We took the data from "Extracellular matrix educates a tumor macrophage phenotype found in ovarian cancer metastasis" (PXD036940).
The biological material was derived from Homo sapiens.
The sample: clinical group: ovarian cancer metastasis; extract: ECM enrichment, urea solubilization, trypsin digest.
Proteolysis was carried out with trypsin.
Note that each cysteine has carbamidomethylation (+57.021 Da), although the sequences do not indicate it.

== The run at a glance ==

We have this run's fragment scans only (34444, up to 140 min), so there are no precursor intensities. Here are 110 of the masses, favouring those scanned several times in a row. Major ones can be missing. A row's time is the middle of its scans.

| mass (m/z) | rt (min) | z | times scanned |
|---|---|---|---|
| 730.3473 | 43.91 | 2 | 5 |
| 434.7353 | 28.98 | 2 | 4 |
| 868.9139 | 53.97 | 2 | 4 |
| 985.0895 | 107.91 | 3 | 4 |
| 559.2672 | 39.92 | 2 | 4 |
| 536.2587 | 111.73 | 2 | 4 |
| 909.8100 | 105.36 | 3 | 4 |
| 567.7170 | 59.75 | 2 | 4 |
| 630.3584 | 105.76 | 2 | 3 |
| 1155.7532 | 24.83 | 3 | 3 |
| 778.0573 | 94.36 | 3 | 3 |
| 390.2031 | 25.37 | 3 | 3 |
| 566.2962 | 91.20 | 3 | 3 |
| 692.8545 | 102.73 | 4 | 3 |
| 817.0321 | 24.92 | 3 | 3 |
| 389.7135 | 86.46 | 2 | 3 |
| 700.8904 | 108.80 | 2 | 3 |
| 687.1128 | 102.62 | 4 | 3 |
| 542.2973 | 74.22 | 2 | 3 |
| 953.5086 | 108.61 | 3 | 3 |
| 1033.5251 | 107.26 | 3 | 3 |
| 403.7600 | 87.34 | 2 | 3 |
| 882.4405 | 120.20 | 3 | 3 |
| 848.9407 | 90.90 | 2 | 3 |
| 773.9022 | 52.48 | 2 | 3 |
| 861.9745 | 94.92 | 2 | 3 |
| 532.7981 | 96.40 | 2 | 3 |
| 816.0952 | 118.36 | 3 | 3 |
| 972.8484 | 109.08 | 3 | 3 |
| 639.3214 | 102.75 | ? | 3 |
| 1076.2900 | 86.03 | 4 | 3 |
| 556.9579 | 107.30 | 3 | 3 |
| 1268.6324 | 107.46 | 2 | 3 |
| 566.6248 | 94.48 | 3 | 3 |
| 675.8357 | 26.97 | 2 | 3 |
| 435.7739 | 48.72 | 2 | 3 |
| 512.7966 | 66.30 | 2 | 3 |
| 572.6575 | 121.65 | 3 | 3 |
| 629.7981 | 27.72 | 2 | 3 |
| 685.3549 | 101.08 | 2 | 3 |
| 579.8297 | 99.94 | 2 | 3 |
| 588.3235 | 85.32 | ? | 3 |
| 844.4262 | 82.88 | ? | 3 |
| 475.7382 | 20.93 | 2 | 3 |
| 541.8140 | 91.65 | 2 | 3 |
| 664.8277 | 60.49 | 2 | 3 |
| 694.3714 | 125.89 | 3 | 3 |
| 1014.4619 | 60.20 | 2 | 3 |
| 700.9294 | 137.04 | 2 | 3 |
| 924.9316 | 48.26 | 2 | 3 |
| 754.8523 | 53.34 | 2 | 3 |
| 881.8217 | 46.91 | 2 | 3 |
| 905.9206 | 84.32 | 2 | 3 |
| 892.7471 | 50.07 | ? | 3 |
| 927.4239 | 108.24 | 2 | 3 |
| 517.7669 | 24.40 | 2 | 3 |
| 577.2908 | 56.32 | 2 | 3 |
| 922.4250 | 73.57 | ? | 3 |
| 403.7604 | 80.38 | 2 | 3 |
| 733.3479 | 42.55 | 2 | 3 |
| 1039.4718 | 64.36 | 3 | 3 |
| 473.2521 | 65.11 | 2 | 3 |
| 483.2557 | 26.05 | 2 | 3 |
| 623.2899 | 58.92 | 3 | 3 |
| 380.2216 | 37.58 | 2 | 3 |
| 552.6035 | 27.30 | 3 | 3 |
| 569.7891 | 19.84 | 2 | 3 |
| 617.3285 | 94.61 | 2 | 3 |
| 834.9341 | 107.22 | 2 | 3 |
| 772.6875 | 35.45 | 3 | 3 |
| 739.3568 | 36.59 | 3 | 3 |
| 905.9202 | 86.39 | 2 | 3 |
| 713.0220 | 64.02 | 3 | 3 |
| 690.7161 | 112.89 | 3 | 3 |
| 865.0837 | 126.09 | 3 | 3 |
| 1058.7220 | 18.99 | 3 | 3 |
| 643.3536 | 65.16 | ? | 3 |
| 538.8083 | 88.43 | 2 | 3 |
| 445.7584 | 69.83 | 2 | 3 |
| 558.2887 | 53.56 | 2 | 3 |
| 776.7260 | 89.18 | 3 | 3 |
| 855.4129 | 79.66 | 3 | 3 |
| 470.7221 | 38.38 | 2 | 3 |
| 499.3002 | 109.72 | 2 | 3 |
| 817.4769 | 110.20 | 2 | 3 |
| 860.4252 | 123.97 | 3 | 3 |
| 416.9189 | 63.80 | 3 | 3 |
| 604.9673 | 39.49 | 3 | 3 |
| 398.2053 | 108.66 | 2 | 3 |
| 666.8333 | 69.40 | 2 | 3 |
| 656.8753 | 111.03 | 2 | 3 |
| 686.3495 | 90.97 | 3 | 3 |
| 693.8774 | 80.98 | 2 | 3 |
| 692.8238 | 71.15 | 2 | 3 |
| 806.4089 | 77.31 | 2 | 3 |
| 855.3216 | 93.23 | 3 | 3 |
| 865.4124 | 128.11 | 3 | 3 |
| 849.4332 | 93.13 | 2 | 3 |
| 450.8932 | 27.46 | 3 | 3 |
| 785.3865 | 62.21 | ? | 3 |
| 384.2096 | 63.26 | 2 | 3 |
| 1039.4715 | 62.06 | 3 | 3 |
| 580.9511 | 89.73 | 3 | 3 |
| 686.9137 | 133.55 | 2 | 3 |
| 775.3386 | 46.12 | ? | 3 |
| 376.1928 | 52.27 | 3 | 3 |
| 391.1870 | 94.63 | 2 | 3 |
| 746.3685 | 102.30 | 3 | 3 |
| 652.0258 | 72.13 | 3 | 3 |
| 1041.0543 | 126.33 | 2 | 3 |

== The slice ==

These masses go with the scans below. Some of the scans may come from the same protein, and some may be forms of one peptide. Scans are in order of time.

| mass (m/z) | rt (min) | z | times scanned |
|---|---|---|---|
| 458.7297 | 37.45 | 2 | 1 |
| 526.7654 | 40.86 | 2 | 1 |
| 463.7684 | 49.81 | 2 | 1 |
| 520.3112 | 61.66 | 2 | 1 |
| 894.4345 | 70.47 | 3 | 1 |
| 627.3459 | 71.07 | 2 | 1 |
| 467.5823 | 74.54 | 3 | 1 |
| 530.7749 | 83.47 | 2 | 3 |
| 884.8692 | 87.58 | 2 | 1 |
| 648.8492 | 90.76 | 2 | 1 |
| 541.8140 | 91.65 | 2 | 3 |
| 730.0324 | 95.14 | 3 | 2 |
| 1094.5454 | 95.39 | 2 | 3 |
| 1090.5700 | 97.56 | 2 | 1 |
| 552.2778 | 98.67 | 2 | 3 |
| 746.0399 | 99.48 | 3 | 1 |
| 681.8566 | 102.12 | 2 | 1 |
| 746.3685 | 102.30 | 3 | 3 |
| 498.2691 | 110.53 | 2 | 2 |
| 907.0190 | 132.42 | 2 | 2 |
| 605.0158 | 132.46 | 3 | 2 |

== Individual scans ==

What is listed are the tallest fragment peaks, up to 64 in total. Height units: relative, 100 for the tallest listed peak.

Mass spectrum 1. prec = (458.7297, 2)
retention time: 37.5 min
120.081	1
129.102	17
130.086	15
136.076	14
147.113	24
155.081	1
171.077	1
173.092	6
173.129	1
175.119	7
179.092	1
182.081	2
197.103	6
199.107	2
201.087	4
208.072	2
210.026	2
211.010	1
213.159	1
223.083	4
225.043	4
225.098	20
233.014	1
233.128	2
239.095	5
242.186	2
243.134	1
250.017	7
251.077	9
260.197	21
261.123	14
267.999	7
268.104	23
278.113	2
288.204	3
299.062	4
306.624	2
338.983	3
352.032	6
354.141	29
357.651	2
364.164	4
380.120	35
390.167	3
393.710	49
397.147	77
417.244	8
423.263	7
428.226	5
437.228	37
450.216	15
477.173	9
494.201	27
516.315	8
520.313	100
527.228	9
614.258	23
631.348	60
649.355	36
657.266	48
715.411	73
Peaks accounted for: 147.113 is y1 +K, 260.197 is y2 +L, 423.263 is y3 +Y, 520.313 is y4 +P, 649.355 is y5 +E, 393.710 is y6(2+) +H, 268.104 is b2 +[Carbamyl]-SH, 397.147 is b3 +E, 494.201 is b4 +P, 657.266 is b5 +Y, 129.102 is y1-H2O, 130.086 is y1-NH3, 242.186 is y2-H2O, 631.348 is y5-H2O, 450.216 is p-NH3(2+), 233.128 is PY-CO internal, 261.123 is PY internal, 364.164 is HEP internal, 390.167 is EPY internal, 527.228 is HEPY internal, 136.076 is Y immonium
Leading candidate: [Carbamyl]-SHEPYLK (good)
From: Hormone-sensitive lipase (LIPE, Q05469)

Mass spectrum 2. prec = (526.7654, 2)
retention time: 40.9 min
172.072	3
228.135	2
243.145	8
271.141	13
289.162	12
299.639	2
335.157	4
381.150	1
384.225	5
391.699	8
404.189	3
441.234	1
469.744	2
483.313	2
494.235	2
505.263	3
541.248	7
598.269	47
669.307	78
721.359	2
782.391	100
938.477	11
Peaks accounted for: 289.162 is y2 +NR, 404.189 is y3 +D, 541.248 is y4 +H, 598.269 is y5 +G, 299.639 is y5(2+), 669.307 is y6 +A, 335.157 is y6(2+), 782.391 is y7 +L, 391.699 is y7(2+), 441.234 is y8(2+) +V, 938.477 is y9 +G, 469.744 is y9(2+), 172.072 is b2 +[Carbamyl]-AG, 271.141 is b3 +V, 384.225 is b4 +L, 243.145 is a3, 381.150 is AGHD internal
Leading candidate: [Carbamyl]-AGVLAGHDNR (good)
From: Guanine nucleotide-binding protein G(I)/G(S)/G(T) subunit beta-1 (GNB1, P62873) (or a close relative)

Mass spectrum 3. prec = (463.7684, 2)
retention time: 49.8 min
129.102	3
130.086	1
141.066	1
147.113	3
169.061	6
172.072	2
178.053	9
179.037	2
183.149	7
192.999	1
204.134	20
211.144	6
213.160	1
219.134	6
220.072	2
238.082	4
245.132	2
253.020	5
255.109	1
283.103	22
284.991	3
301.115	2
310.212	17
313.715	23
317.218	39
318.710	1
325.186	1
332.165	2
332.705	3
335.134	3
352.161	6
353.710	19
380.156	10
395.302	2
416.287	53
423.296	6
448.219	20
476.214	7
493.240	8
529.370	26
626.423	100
Peaks accounted for: 147.113 is y1 +K, 204.134 is y2 +G, 317.218 is y3 +L, 416.287 is y4 +V, 529.370 is y5 +I, 626.423 is y6 +P, 313.715 is y6(2+), 301.115 is b3 +EGN, 129.102 is y1-H2O, 130.086 is y1-NH3, 169.061 is b2-H2O, 283.103 is b3-H2O, 380.156 is b4-H2O, 493.240 is b5-H2O, 172.072 is GN internal, 183.149 is PI-CO internal, 211.144 is PI internal, 213.160 is IV internal, 310.212 is PIV internal, 325.186 is NPI internal, 423.296 is PIVL internal
Leading candidate: EGNPIVLGK (firm)
From: Mimecan (OGN, P20774)

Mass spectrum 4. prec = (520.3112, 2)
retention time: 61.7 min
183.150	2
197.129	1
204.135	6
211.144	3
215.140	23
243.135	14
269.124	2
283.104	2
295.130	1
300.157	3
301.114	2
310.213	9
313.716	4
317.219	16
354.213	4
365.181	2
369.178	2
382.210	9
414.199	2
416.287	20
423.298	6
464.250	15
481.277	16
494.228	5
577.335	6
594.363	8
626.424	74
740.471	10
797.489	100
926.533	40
Against scan 3, the neutral mass is about 113.09 Da heavier. Recurring here: that scan's y2, y3, y4, y6 and y6(2+). Shifted by that mass: scan 3's b3 to 414.199 (b4 here).
Peaks accounted for: 204.135 is y2 +GK, 317.219 is y3 +L, 416.287 is y4 +V, 626.424 is y6 +PI, 313.716 is y6(2+), 740.471 is y7 +N, 797.489 is y8 +G, 926.533 is y9 +E, 243.135 is b2 +LE, 300.157 is b3 +G, 414.199 is b4 +N, 494.228 is b5-NH3, 215.140 is a2, 183.150 is PI-CO internal, 211.144 is PI internal, 269.124 is GNP internal, 283.104 is EGN-H2O internal, 301.114 is EGN internal, 310.213 is PIV internal, 382.210 is GNPI internal, 423.298 is PIVL internal
Leading candidate: LEGNPIVLGK (firm)
From: Mimecan (OGN, P20774)

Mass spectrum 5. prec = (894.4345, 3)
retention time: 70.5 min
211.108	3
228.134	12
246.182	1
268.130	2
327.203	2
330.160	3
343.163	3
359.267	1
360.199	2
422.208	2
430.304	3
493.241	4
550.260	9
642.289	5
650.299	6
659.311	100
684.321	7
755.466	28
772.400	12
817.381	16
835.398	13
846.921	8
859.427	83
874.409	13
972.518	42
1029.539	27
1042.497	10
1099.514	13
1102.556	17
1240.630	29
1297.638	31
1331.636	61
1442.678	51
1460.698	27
Peaks accounted for: 360.199 is y3 +QGR, 659.311 is y6 +P[Oxidation]GE, 330.160 is y6(2+), 772.400 is y7 +I, 859.427 is y8 +S, 972.518 is y9 +L, 1029.539 is y10 +G, 1240.630 is y12 +PN, 1297.638 is y13 +G, 846.921 is y17(2+), 343.163 is b4, 835.398 is b9, 642.289 is y6-NH3, 268.130 is b3-H2O, 422.208 is b5-H2O, 817.381 is b9-H2O, 874.409 is b10-H2O, 211.108 is PP[Oxidation] internal, 493.241 is PP[Oxidation]GPQ internal, 550.260 is PP[Oxidation]GPQG internal
Leading candidate: GDIGPP[Oxidation]GPQGPP[Oxidation]GPQGPNGLSIP[Oxidation]GEQGR (speculative)
From: Collagen alpha-1(XII) chain (COL12A1, Q99715), if the peptide is right

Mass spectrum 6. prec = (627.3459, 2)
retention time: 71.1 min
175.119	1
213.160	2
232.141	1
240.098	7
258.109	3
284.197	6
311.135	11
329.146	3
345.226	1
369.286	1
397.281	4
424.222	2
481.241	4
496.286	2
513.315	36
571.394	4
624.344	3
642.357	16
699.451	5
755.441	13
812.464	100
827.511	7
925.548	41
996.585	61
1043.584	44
Peaks accounted for: 175.119 is y1 +R, 232.141 is y2 +G, 345.226 is y3 +L, 513.315 is y5 +PA, 642.357 is y6 +E, 755.441 is y7 +L, 812.464 is y8 +G, 925.548 is y9 +L, 996.585 is y10 +A, 258.109 is b2 +EQ, 329.146 is b3 +A, 496.286 is y5-NH3, 624.344 is y6-H2O, 240.098 is b2-H2O, 311.135 is b3-H2O, 424.222 is b4-H2O, 481.241 is b5-H2O, 284.197 is LGL internal
Leading candidate: EQALGLEPALGR (firm)
From: Hormone-sensitive lipase (LIPE, Q05469)

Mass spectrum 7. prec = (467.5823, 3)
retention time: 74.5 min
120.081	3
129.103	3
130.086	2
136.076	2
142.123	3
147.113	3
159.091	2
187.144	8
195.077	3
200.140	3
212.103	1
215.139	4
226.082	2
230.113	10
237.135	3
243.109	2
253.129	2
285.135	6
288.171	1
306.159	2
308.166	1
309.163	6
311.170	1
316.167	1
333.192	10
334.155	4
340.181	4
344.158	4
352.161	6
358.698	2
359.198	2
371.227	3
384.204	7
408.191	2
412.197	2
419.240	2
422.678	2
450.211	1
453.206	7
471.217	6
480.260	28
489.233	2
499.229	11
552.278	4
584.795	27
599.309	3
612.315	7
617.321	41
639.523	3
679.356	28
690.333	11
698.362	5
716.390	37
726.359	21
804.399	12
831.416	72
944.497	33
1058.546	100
Peaks accounted for: 147.113 is y1 +K, 333.192 is y2 +W, 480.260 is y3 +F, 617.321 is y4 +H, 309.163 is y4(2+), 716.390 is y5 +V, 358.698 is y5(2+), 831.416 is y6 +D, 944.497 is y7 +L, 1058.546 is y8 +N, 215.139 is b2 +IT, 129.103 is y1-H2O, 130.086 is y1-NH3, 316.167 is y2-NH3, 599.309 is y4-H2O, 584.795 is y9-H2O(2+), 187.144 is a2, 212.103 is TQ-H2O internal, 230.113 is TQ internal, 237.135 is VH internal, 243.109 is QN internal, 285.135 is HF internal, 306.159 is FW-CO internal, 334.155 is FW internal, 344.158 is TQN internal, 352.161 is DVH internal, 384.204 is VHF internal, 471.217 is HFW internal, 499.229 is DVHF internal, 120.081 is F immonium, 159.091 is W immonium
Leading candidate: ITQNLDVHFWK (firm)
From: Hormone-sensitive lipase (LIPE, Q05469)

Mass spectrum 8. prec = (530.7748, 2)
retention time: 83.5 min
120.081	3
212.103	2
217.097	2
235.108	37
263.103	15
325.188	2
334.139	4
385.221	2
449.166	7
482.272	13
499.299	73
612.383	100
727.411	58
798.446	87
Peaks accounted for: 499.299 is y4, 612.383 is y5 +I, 727.411 is y6 +D, 798.446 is y7 +A, 263.103 is b2 +DF, 334.139 is b3 +A, 449.166 is b4 +D, 385.221 is y3-NH3, 482.272 is y4-NH3, 235.108 is a2, 212.103 is PN internal, 325.188 is IPN internal, 120.081 is F immonium
Leading candidate: DFADIPNLR (firm)
From: Mimecan (OGN, P20774)

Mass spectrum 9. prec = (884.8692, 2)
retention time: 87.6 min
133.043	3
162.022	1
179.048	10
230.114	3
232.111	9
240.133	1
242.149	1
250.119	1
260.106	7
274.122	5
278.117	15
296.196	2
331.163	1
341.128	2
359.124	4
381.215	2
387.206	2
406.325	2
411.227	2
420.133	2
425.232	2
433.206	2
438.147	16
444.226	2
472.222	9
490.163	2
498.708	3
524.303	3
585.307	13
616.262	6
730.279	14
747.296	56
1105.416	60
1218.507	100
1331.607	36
Peaks accounted for: 179.048 is y1 +C, 278.117 is y2 +V, 438.147 is y3 +C, 616.262 is b5, 747.296 is b6 +M, 1105.416 is b9 +PTC, 1218.507 is b10 +L, 1331.607 is b11 +L, 260.106 is y2-H2O, 420.133 is y3-H2O, 240.133 is b2-H2O, 730.279 is b6-NH3, 274.122 is CL internal, 387.206 is CLL internal, 472.222 is PTCL internal, 490.163 is NDEM internal, 585.307 is PTCLL internal, 133.043 is C(cam) immonium
Leading candidate: KENDEMPTCLLCVC (firm)
From: Mimecan (OGN, P20774)

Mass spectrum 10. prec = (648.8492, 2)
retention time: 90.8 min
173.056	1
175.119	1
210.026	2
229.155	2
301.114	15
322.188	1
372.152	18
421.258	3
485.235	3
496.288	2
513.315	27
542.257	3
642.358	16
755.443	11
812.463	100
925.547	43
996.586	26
Compared with scan 6, the neutral mass is about 43.01 Da heavier. The peaks in common include that scan's y1, y5, y6, y7, y8, y9 and y10. Shifted by that mass: that scan's b2 to 301.114, b3 to 372.152.
Peaks accounted for: 175.119 is y1 +R, 513.315 is y5, 642.358 is y6 +E, 755.443 is y7 +L, 812.463 is y8 +G, 925.547 is y9 +L, 996.586 is y10 +A, 173.056 is b1 +[Carbamyl]-E, 301.114 is b2 +Q, 372.152 is b3 +A, 485.235 is b4 +L, 542.257 is b5 +G, 496.288 is y5-NH3
Leading candidate: [Carbamyl]-EQALGLEPALGR (good)
From: Hormone-sensitive lipase (LIPE, Q05469)

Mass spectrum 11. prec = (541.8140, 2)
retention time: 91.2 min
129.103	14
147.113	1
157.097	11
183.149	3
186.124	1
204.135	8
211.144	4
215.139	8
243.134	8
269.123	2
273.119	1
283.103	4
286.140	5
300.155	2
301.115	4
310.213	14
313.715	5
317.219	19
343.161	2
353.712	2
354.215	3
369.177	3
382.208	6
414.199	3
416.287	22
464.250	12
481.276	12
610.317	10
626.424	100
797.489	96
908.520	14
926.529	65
Against scan 4, this peptide measures about 43.01 Da heavier. The peaks in common include that scan's y2, y3, y4, y6, y6(2+), y8 and y9. Shifted by that mass: that scan's b2 to 286.140, b3 to 343.161.
Peaks accounted for: 147.113 is y1 +K, 204.135 is y2 +G, 317.219 is y3 +L, 416.287 is y4 +V, 626.424 is y6 +PI, 313.715 is y6(2+), 797.489 is y8 +GN, 926.529 is y9 +E, 157.097 is b1 +[Carbamyl]-L, 286.140 is b2 +E, 343.161 is b3 +G, 186.124 is y2-H2O, 908.520 is y9-H2O, 129.103 is a1, 183.149 is PI-CO internal, 211.144 is PI internal, 269.123 is GNP internal, 283.103 is EGN-H2O internal, 301.115 is EGN internal, 310.213 is PIV internal, 382.208 is GNPI internal
Leading candidate: [Carbamyl]-LEGNPIVLGK (good)
From: Mimecan (OGN, P20774)

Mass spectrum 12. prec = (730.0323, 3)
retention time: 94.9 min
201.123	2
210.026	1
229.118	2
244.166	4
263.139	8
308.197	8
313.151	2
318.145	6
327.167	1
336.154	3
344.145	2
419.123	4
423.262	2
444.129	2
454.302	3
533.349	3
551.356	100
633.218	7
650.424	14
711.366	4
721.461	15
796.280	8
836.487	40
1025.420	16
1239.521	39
Peaks accounted for: 244.166 is y2 +PK, 454.302 is y4 +PL, 551.356 is y5 +P, 650.424 is y6 +V, 721.461 is y7 +A, 836.487 is y8 +D, 201.123 is b2 +LS, 1025.420 is b9, 1239.521 is b11 +VD, 327.167 is b4-H2O, 229.118 is EV internal, 263.139 is VY internal, 308.197 is PPL internal, 344.145 is EVD internal, 419.123 is CEE internal
Leading candidate: LSGSVYCEEVDIDAVPPLPK (firm)
From: Mimecan (OGN, P20774)

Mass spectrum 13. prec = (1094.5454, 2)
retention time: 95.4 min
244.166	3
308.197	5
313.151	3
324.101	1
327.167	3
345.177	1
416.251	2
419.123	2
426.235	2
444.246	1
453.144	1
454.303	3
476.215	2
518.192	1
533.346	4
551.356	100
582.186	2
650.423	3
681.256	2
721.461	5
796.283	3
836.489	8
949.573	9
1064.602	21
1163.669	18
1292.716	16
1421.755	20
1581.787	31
The same neutral mass as scan 12, in a different charge state. Shared peaks include that scan's y2, y4, y5, y6, y7 and y8.
Peaks accounted for: 244.166 is y2 +PK, 454.303 is y4 +PL, 551.356 is y5 +P, 650.423 is y6 +V, 721.461 is y7 +A, 836.489 is y8 +D, 949.573 is y9 +I, 1064.602 is y10 +D, 1163.669 is y11 +V, 1292.716 is y12 +E, 1421.755 is y13 +E, 1581.787 is y14 +C, 345.177 is b4, 444.246 is b5 +V, 327.167 is b4-H2O, 426.235 is b5-H2O, 416.251 is a5, 308.197 is PPL internal, 324.101 is YC internal, 419.123 is CEE internal, 453.144 is YCE internal, 518.192 is CEEV internal, 582.186 is YCEE internal
Leading candidate: LSGSVYCEEVDIDAVPPLPK (firm)
From: Mimecan (OGN, P20774)

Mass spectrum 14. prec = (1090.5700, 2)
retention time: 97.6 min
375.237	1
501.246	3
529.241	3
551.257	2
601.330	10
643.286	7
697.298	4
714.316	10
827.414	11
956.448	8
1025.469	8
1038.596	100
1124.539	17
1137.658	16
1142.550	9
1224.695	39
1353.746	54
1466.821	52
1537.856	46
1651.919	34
Peaks accounted for: 375.237 is y3 +SLR, 601.330 is y5 +PE, 1038.596 is y9, 1137.658 is y10 +V, 1224.695 is y11 +S, 1353.746 is y12 +E, 1466.821 is y13 +L, 1537.856 is y14 +A, 1651.919 is y15 +N, 529.241 is b4, 643.286 is b5 +N, 714.316 is b6 +A, 827.414 is b7 +L, 956.448 is b8 +E, 1142.550 is b10 +SV, 697.298 is b6-NH3, 1025.469 is b9-H2O, 1124.539 is b10-H2O, 501.246 is a4
Leading candidate: YLDHNALESVPLNLPESLR (firm)
From: Mimecan (OGN, P20774)

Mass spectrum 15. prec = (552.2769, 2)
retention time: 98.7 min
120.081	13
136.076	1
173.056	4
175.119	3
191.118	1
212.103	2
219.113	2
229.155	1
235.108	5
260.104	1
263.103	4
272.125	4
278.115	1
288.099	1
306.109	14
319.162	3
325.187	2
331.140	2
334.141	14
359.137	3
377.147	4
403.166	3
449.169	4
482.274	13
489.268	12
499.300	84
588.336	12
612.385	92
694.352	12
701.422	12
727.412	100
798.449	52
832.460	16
Against scan 8, this peptide measures about 43.00 Da heavier. Recurring here: that scan's y4, y5, y6 and y7. Shifted by that mass: that scan's b2 to 306.109, b3 to 377.147.
Peaks accounted for: 175.119 is y1 +R, 499.300 is y4 +PNL, 612.385 is y5 +I, 727.412 is y6 +D, 798.449 is y7 +A, 306.109 is b2 +[Carbamyl]-DF, 377.147 is b3 +A, 482.274 is y4-NH3, 288.099 is b2-H2O, 359.137 is b3-H2O, 278.115 is a2, 191.118 is FA-CO internal, 212.103 is PN internal, 219.113 is FA internal, 325.187 is IPN internal, 334.141 is FAD internal, 120.081 is F immonium
Leading candidate: [Carbamyl]-DFADIPNLR (fair)
From: Mimecan (OGN, P20774), if the peptide is right

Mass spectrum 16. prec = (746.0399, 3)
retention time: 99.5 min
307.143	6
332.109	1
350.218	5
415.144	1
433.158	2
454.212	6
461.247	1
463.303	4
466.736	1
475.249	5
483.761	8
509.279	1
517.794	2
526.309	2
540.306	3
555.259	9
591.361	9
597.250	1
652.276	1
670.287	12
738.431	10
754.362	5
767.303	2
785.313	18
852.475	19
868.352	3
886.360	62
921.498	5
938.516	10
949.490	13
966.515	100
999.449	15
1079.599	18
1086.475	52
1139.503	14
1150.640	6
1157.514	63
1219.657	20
Peaks accounted for: 307.143 is y2 +CK, 454.212 is y3 +F, 555.259 is y4 +T, 670.287 is y5 +D, 785.313 is y6 +D, 886.360 is y7 +T, 999.449 is y8 +I, 1086.475 is y9 +S, 1157.514 is y10 +A, 350.218 is b3 +VIH, 463.303 is b4 +L, 591.361 is b5 +Q, 738.431 is b6 +F, 852.475 is b7 +N, 966.515 is b8 +N, 483.761 is b8(2+), 1079.599 is b9 +I, 540.306 is b9(2+), 1150.640 is b10 +A, 652.276 is y5-H2O, 767.303 is y6-H2O, 868.352 is y7-H2O, 1139.503 is y10-H2O, 949.490 is b8-NH3, 475.249 is b8-NH3(2+), 1219.657 is b11-H2O, 938.516 is a8, 332.109 is TDD internal, 433.158 is TDDT internal
Leading candidate: VIHLQFNNIASITDDTFCK (firm)
From: Mimecan (OGN, P20774)

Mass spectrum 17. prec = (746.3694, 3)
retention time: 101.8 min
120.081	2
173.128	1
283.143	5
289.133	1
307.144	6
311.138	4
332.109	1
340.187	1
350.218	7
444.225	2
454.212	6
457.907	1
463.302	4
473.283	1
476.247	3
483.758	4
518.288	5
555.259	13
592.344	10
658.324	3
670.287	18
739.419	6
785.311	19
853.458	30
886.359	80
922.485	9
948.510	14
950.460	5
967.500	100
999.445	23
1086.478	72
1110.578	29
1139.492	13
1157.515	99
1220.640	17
Compared with scan 16, this peptide measures about 0.99 Da heavier. Recurring here: that scan's y3, y4, y5, y6, y7, y8, y9 and y10. Shifted by that mass: that scan's b5 to 592.344, b6 to 739.419, b7 to 853.458, b8 to 967.500.
Peaks accounted for: 307.144 is y2 +CK, 454.212 is y3 +F, 555.259 is y4 +T, 670.287 is y5 +D, 785.311 is y6 +D, 886.359 is y7 +T, 999.445 is y8 +I, 1086.478 is y9 +S, 1157.515 is y10 +A, 350.218 is b3 +VIH, 463.302 is b4 +L, 592.344 is b5 +Q[Deamidated], 739.419 is b6 +F, 853.458 is b7 +N, 967.500 is b8 +N, 289.133 is y2-H2O, 1220.640 is b11-H2O, 332.109 is TDD internal, 120.081 is F immonium
Leading candidate: VIHLQ[Deamidated]FNNIASITDDTFCK (firm)
From: Mimecan (OGN, P20774)

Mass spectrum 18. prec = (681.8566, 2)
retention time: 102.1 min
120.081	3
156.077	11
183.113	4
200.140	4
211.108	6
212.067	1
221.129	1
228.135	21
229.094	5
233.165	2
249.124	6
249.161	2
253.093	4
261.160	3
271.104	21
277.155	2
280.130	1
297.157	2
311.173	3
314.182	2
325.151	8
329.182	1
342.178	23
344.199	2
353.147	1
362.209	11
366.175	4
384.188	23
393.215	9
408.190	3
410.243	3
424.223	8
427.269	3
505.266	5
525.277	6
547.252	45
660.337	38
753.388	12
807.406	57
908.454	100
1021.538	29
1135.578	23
Peaks accounted for: 156.077 is y1 +H, 271.104 is y2 +D, 384.188 is y3 +L, 547.252 is y4 +Y, 660.337 is y5 +L, 807.406 is y6 +F, 908.454 is y7 +T, 1021.538 is y8 +L, 1135.578 is y9 +N, 228.135 is b2 +LN, 342.178 is b3 +N, 253.093 is y2-H2O, 366.175 is y3-H2O, 211.108 is b2-NH3, 325.151 is b3-NH3, 200.140 is a2, 314.182 is a3, 221.129 is TF-CO internal, 229.094 is NN internal, 233.165 is FL-CO internal, 249.124 is TF internal, 249.161 is LY-CO internal, 261.160 is FL internal, 277.155 is LY internal, 311.173 is NLT-H2O internal, 329.182 is NLT internal, 344.199 is LTF-H2O internal, 362.209 is LTF internal, 424.223 is FLY internal, 505.266 is LYLD internal, 120.081 is F immonium
Leading candidate: LNNLTFLYLDH (firm)
From: Mimecan (OGN, P20774)

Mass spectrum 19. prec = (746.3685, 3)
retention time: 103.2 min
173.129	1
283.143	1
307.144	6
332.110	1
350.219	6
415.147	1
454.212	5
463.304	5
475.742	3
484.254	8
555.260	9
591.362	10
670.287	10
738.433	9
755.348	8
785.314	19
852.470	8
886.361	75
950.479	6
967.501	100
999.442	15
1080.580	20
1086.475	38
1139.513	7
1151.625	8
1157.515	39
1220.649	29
Same precursor as scan 17. A modification may sit on another residue here, which would move the fragments between the two sites. The peaks in common include that scan's y3, y4, y5, y6, y7, y8, y9 and y10.
Peaks accounted for: 307.144 is y2 +CK, 454.212 is y3 +F, 555.260 is y4 +T, 670.287 is y5 +D, 785.314 is y6 +D, 886.361 is y7 +T, 999.442 is y8 +I, 1086.475 is y9 +S, 1157.515 is y10 +A, 350.219 is b3 +VIH, 463.304 is b4 +L, 591.362 is b5 +Q, 738.433 is b6 +F, 852.470 is b7 +N, 967.501 is b8 +N[Deamidated], 484.254 is b8(2+), 1080.580 is b9 +I, 1151.625 is b10 +A, 1139.513 is y10-H2O, 950.479 is b8-NH3, 475.742 is b8-NH3(2+), 1220.649 is b11-H2O, 332.110 is TDD internal
Leading candidate: VIHLQFNN[Deamidated]IASITDDTFCK (good); alternatively VIHLQFN[Deamidated]NIASITDDTFCK (speculative)
The fragments leave the site open.
From: Mimecan (OGN, P20774)

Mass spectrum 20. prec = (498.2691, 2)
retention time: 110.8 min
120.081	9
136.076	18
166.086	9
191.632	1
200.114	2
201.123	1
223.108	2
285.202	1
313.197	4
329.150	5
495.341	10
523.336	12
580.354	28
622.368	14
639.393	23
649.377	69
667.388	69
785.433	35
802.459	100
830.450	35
Peaks accounted for: 166.086 is y1 +F, 329.150 is y2 +Y, 200.114 is b1 +[Carbamyl]-R, 313.197 is b2 +L, 523.336 is b4 +PI, 580.354 is b5 +G, 667.388 is b6 +S, 830.450 is b7 +Y, 649.377 is b6-H2O, 285.202 is a2, 495.341 is a4, 639.393 is a6, 802.459 is a7, 120.081 is F immonium, 136.076 is Y immonium
Leading candidate: [Carbamyl]-RLPIGSYF (good)
From: Mimecan (OGN, P20774)

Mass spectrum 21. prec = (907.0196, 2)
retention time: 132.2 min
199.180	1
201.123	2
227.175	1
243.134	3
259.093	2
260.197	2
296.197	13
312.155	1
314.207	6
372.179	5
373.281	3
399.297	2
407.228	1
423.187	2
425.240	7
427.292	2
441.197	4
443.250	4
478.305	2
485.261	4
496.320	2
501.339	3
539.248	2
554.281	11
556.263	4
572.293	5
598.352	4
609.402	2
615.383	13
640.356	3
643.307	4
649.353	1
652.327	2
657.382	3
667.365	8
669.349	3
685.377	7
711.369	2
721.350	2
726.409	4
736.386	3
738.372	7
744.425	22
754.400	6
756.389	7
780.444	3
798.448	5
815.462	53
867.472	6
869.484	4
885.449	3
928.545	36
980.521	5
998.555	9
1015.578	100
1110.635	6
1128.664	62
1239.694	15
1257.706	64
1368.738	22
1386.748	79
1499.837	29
Peaks accounted for: 260.197 is y2 +LK, 373.281 is y3 +L, 501.339 is y4 +Q, 615.383 is y5 +N, 744.425 is y6 +E, 815.462 is y7 +A, 928.545 is y8 +L, 1015.578 is y9 +S, 1128.664 is y10 +L, 1257.706 is y11 +E, 1386.748 is y12 +E, 1499.837 is y13 +L, 201.123 is b2 +LS, 314.207 is b3 +L, 427.292 is b4 +L, 685.377 is b6 +EE, 598.352 is y5-NH3, 726.409 is y6-H2O, 998.555 is y9-NH3, 1239.694 is y11-H2O, 1368.738 is y12-H2O, 296.197 is b3-H2O, 667.365 is b6-H2O, 780.444 is b7-H2O, 399.297 is a4, 657.382 is a6, 199.180 is LL-CO internal, 227.175 is LL internal, 243.134 is LE internal, 259.093 is EE internal, 372.179 is LEE internal, 443.250 is SLLE internal, 485.261 is LLEE internal
Leading candidate: LSLLEELSLAENQLLK (firm)
From: Mimecan (OGN, P20774)

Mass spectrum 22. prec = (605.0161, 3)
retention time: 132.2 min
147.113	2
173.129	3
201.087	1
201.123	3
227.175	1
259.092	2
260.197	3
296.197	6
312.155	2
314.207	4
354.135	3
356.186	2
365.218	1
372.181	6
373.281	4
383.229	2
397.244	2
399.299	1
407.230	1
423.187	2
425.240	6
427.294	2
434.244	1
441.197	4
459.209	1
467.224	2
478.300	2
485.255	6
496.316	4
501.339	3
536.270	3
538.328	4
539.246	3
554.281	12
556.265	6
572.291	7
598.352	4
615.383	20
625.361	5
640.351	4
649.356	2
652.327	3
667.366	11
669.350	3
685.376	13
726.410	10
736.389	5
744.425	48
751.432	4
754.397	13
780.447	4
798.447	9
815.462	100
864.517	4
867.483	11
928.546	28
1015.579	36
The same neutral mass as scan 21, at another charge and at about the same time. Shared peaks include that scan's y2, y3, y4, y5, y6, y7, y8 and y9.
Peaks accounted for: 147.113 is y1 +K, 260.197 is y2 +L, 373.281 is y3 +L, 501.339 is y4 +Q, 615.383 is y5 +N, 744.425 is y6 +E, 815.462 is y7 +A, 928.546 is y8 +L, 1015.579 is y9 +S, 201.123 is b2 +LS, 314.207 is b3 +L, 427.294 is b4 +L, 685.376 is b6 +EE, 598.352 is y5-NH3, 726.410 is y6-H2O, 296.197 is b3-H2O, 538.328 is b5-H2O, 667.366 is b6-H2O, 780.447 is b7-H2O, 867.483 is b8-H2O, 173.129 is a2, 399.299 is a4, 201.087 is AE internal, 227.175 is LL internal, 259.092 is EE internal, 459.209 is EELS internal
Leading candidate: LSLLEELSLAENQLLK (firm)
From: Mimecan (OGN, P20774)

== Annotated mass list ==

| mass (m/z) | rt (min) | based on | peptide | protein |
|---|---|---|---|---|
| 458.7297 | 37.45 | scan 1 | [Carbamyl]-SHEPYLK | LIPE |
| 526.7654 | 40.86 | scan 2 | [Carbamyl]-AGVLAGHDNR | GNB1 (or a close relative) |
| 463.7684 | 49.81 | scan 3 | EGNPIVLGK | OGN |
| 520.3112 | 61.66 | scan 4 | LEGNPIVLGK | OGN |
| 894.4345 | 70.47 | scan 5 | GDIGPP[Oxidation]GPQGPP[Oxidation]GPQGPNGLSIP[Oxidation]GEQGR (only a guess) | COL12A1, if the peptide is right |
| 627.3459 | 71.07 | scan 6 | EQALGLEPALGR | LIPE |
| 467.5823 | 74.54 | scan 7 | ITQNLDVHFWK | LIPE |
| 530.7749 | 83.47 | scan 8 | DFADIPNLR | OGN |
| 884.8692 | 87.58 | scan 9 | KENDEMPTCLLCVC | OGN |
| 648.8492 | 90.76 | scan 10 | [Carbamyl]-EQALGLEPALGR | LIPE |
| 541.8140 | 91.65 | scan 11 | [Carbamyl]-LEGNPIVLGK | OGN |
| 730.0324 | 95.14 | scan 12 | LSGSVYCEEVDIDAVPPLPK | OGN |
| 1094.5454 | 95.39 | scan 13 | LSGSVYCEEVDIDAVPPLPK | OGN |
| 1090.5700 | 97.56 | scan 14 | YLDHNALESVPLNLPESLR | OGN |
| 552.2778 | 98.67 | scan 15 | [Carbamyl]-DFADIPNLR (uncertain) | OGN, if the peptide is right |
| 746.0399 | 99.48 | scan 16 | VIHLQFNNIASITDDTFCK | OGN |
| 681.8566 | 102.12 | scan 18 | LNNLTFLYLDH | OGN |
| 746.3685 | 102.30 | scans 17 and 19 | VIHLQ[Deamidated]FNNIASITDDTFCK | OGN |
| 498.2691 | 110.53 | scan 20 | [Carbamyl]-RLPIGSYF | OGN |
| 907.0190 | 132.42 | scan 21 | LSLLEELSLAENQLLK | OGN |
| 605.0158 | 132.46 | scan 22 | LSLLEELSLAENQLLK | OGN |

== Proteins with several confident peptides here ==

- Scans 1, 6, 7 and 10: 3 peptides of Hormone-sensitive lipase (LIPE, Q05469). These scans cover residues 343-354, 530-540 and 662-668 of its 1076 residues.
- Scans 3, 4, 8, 9, 11, 12, 13, 14, 16, 17, 18, 19, 20, 21 and 22: 10 peptides of Mimecan (OGN, P20774). These scans cover residues 86-119, 138-146, 166-181, 212-256, 272-281 and 291-298 of its 298 residues. Scan 15 may belong here too.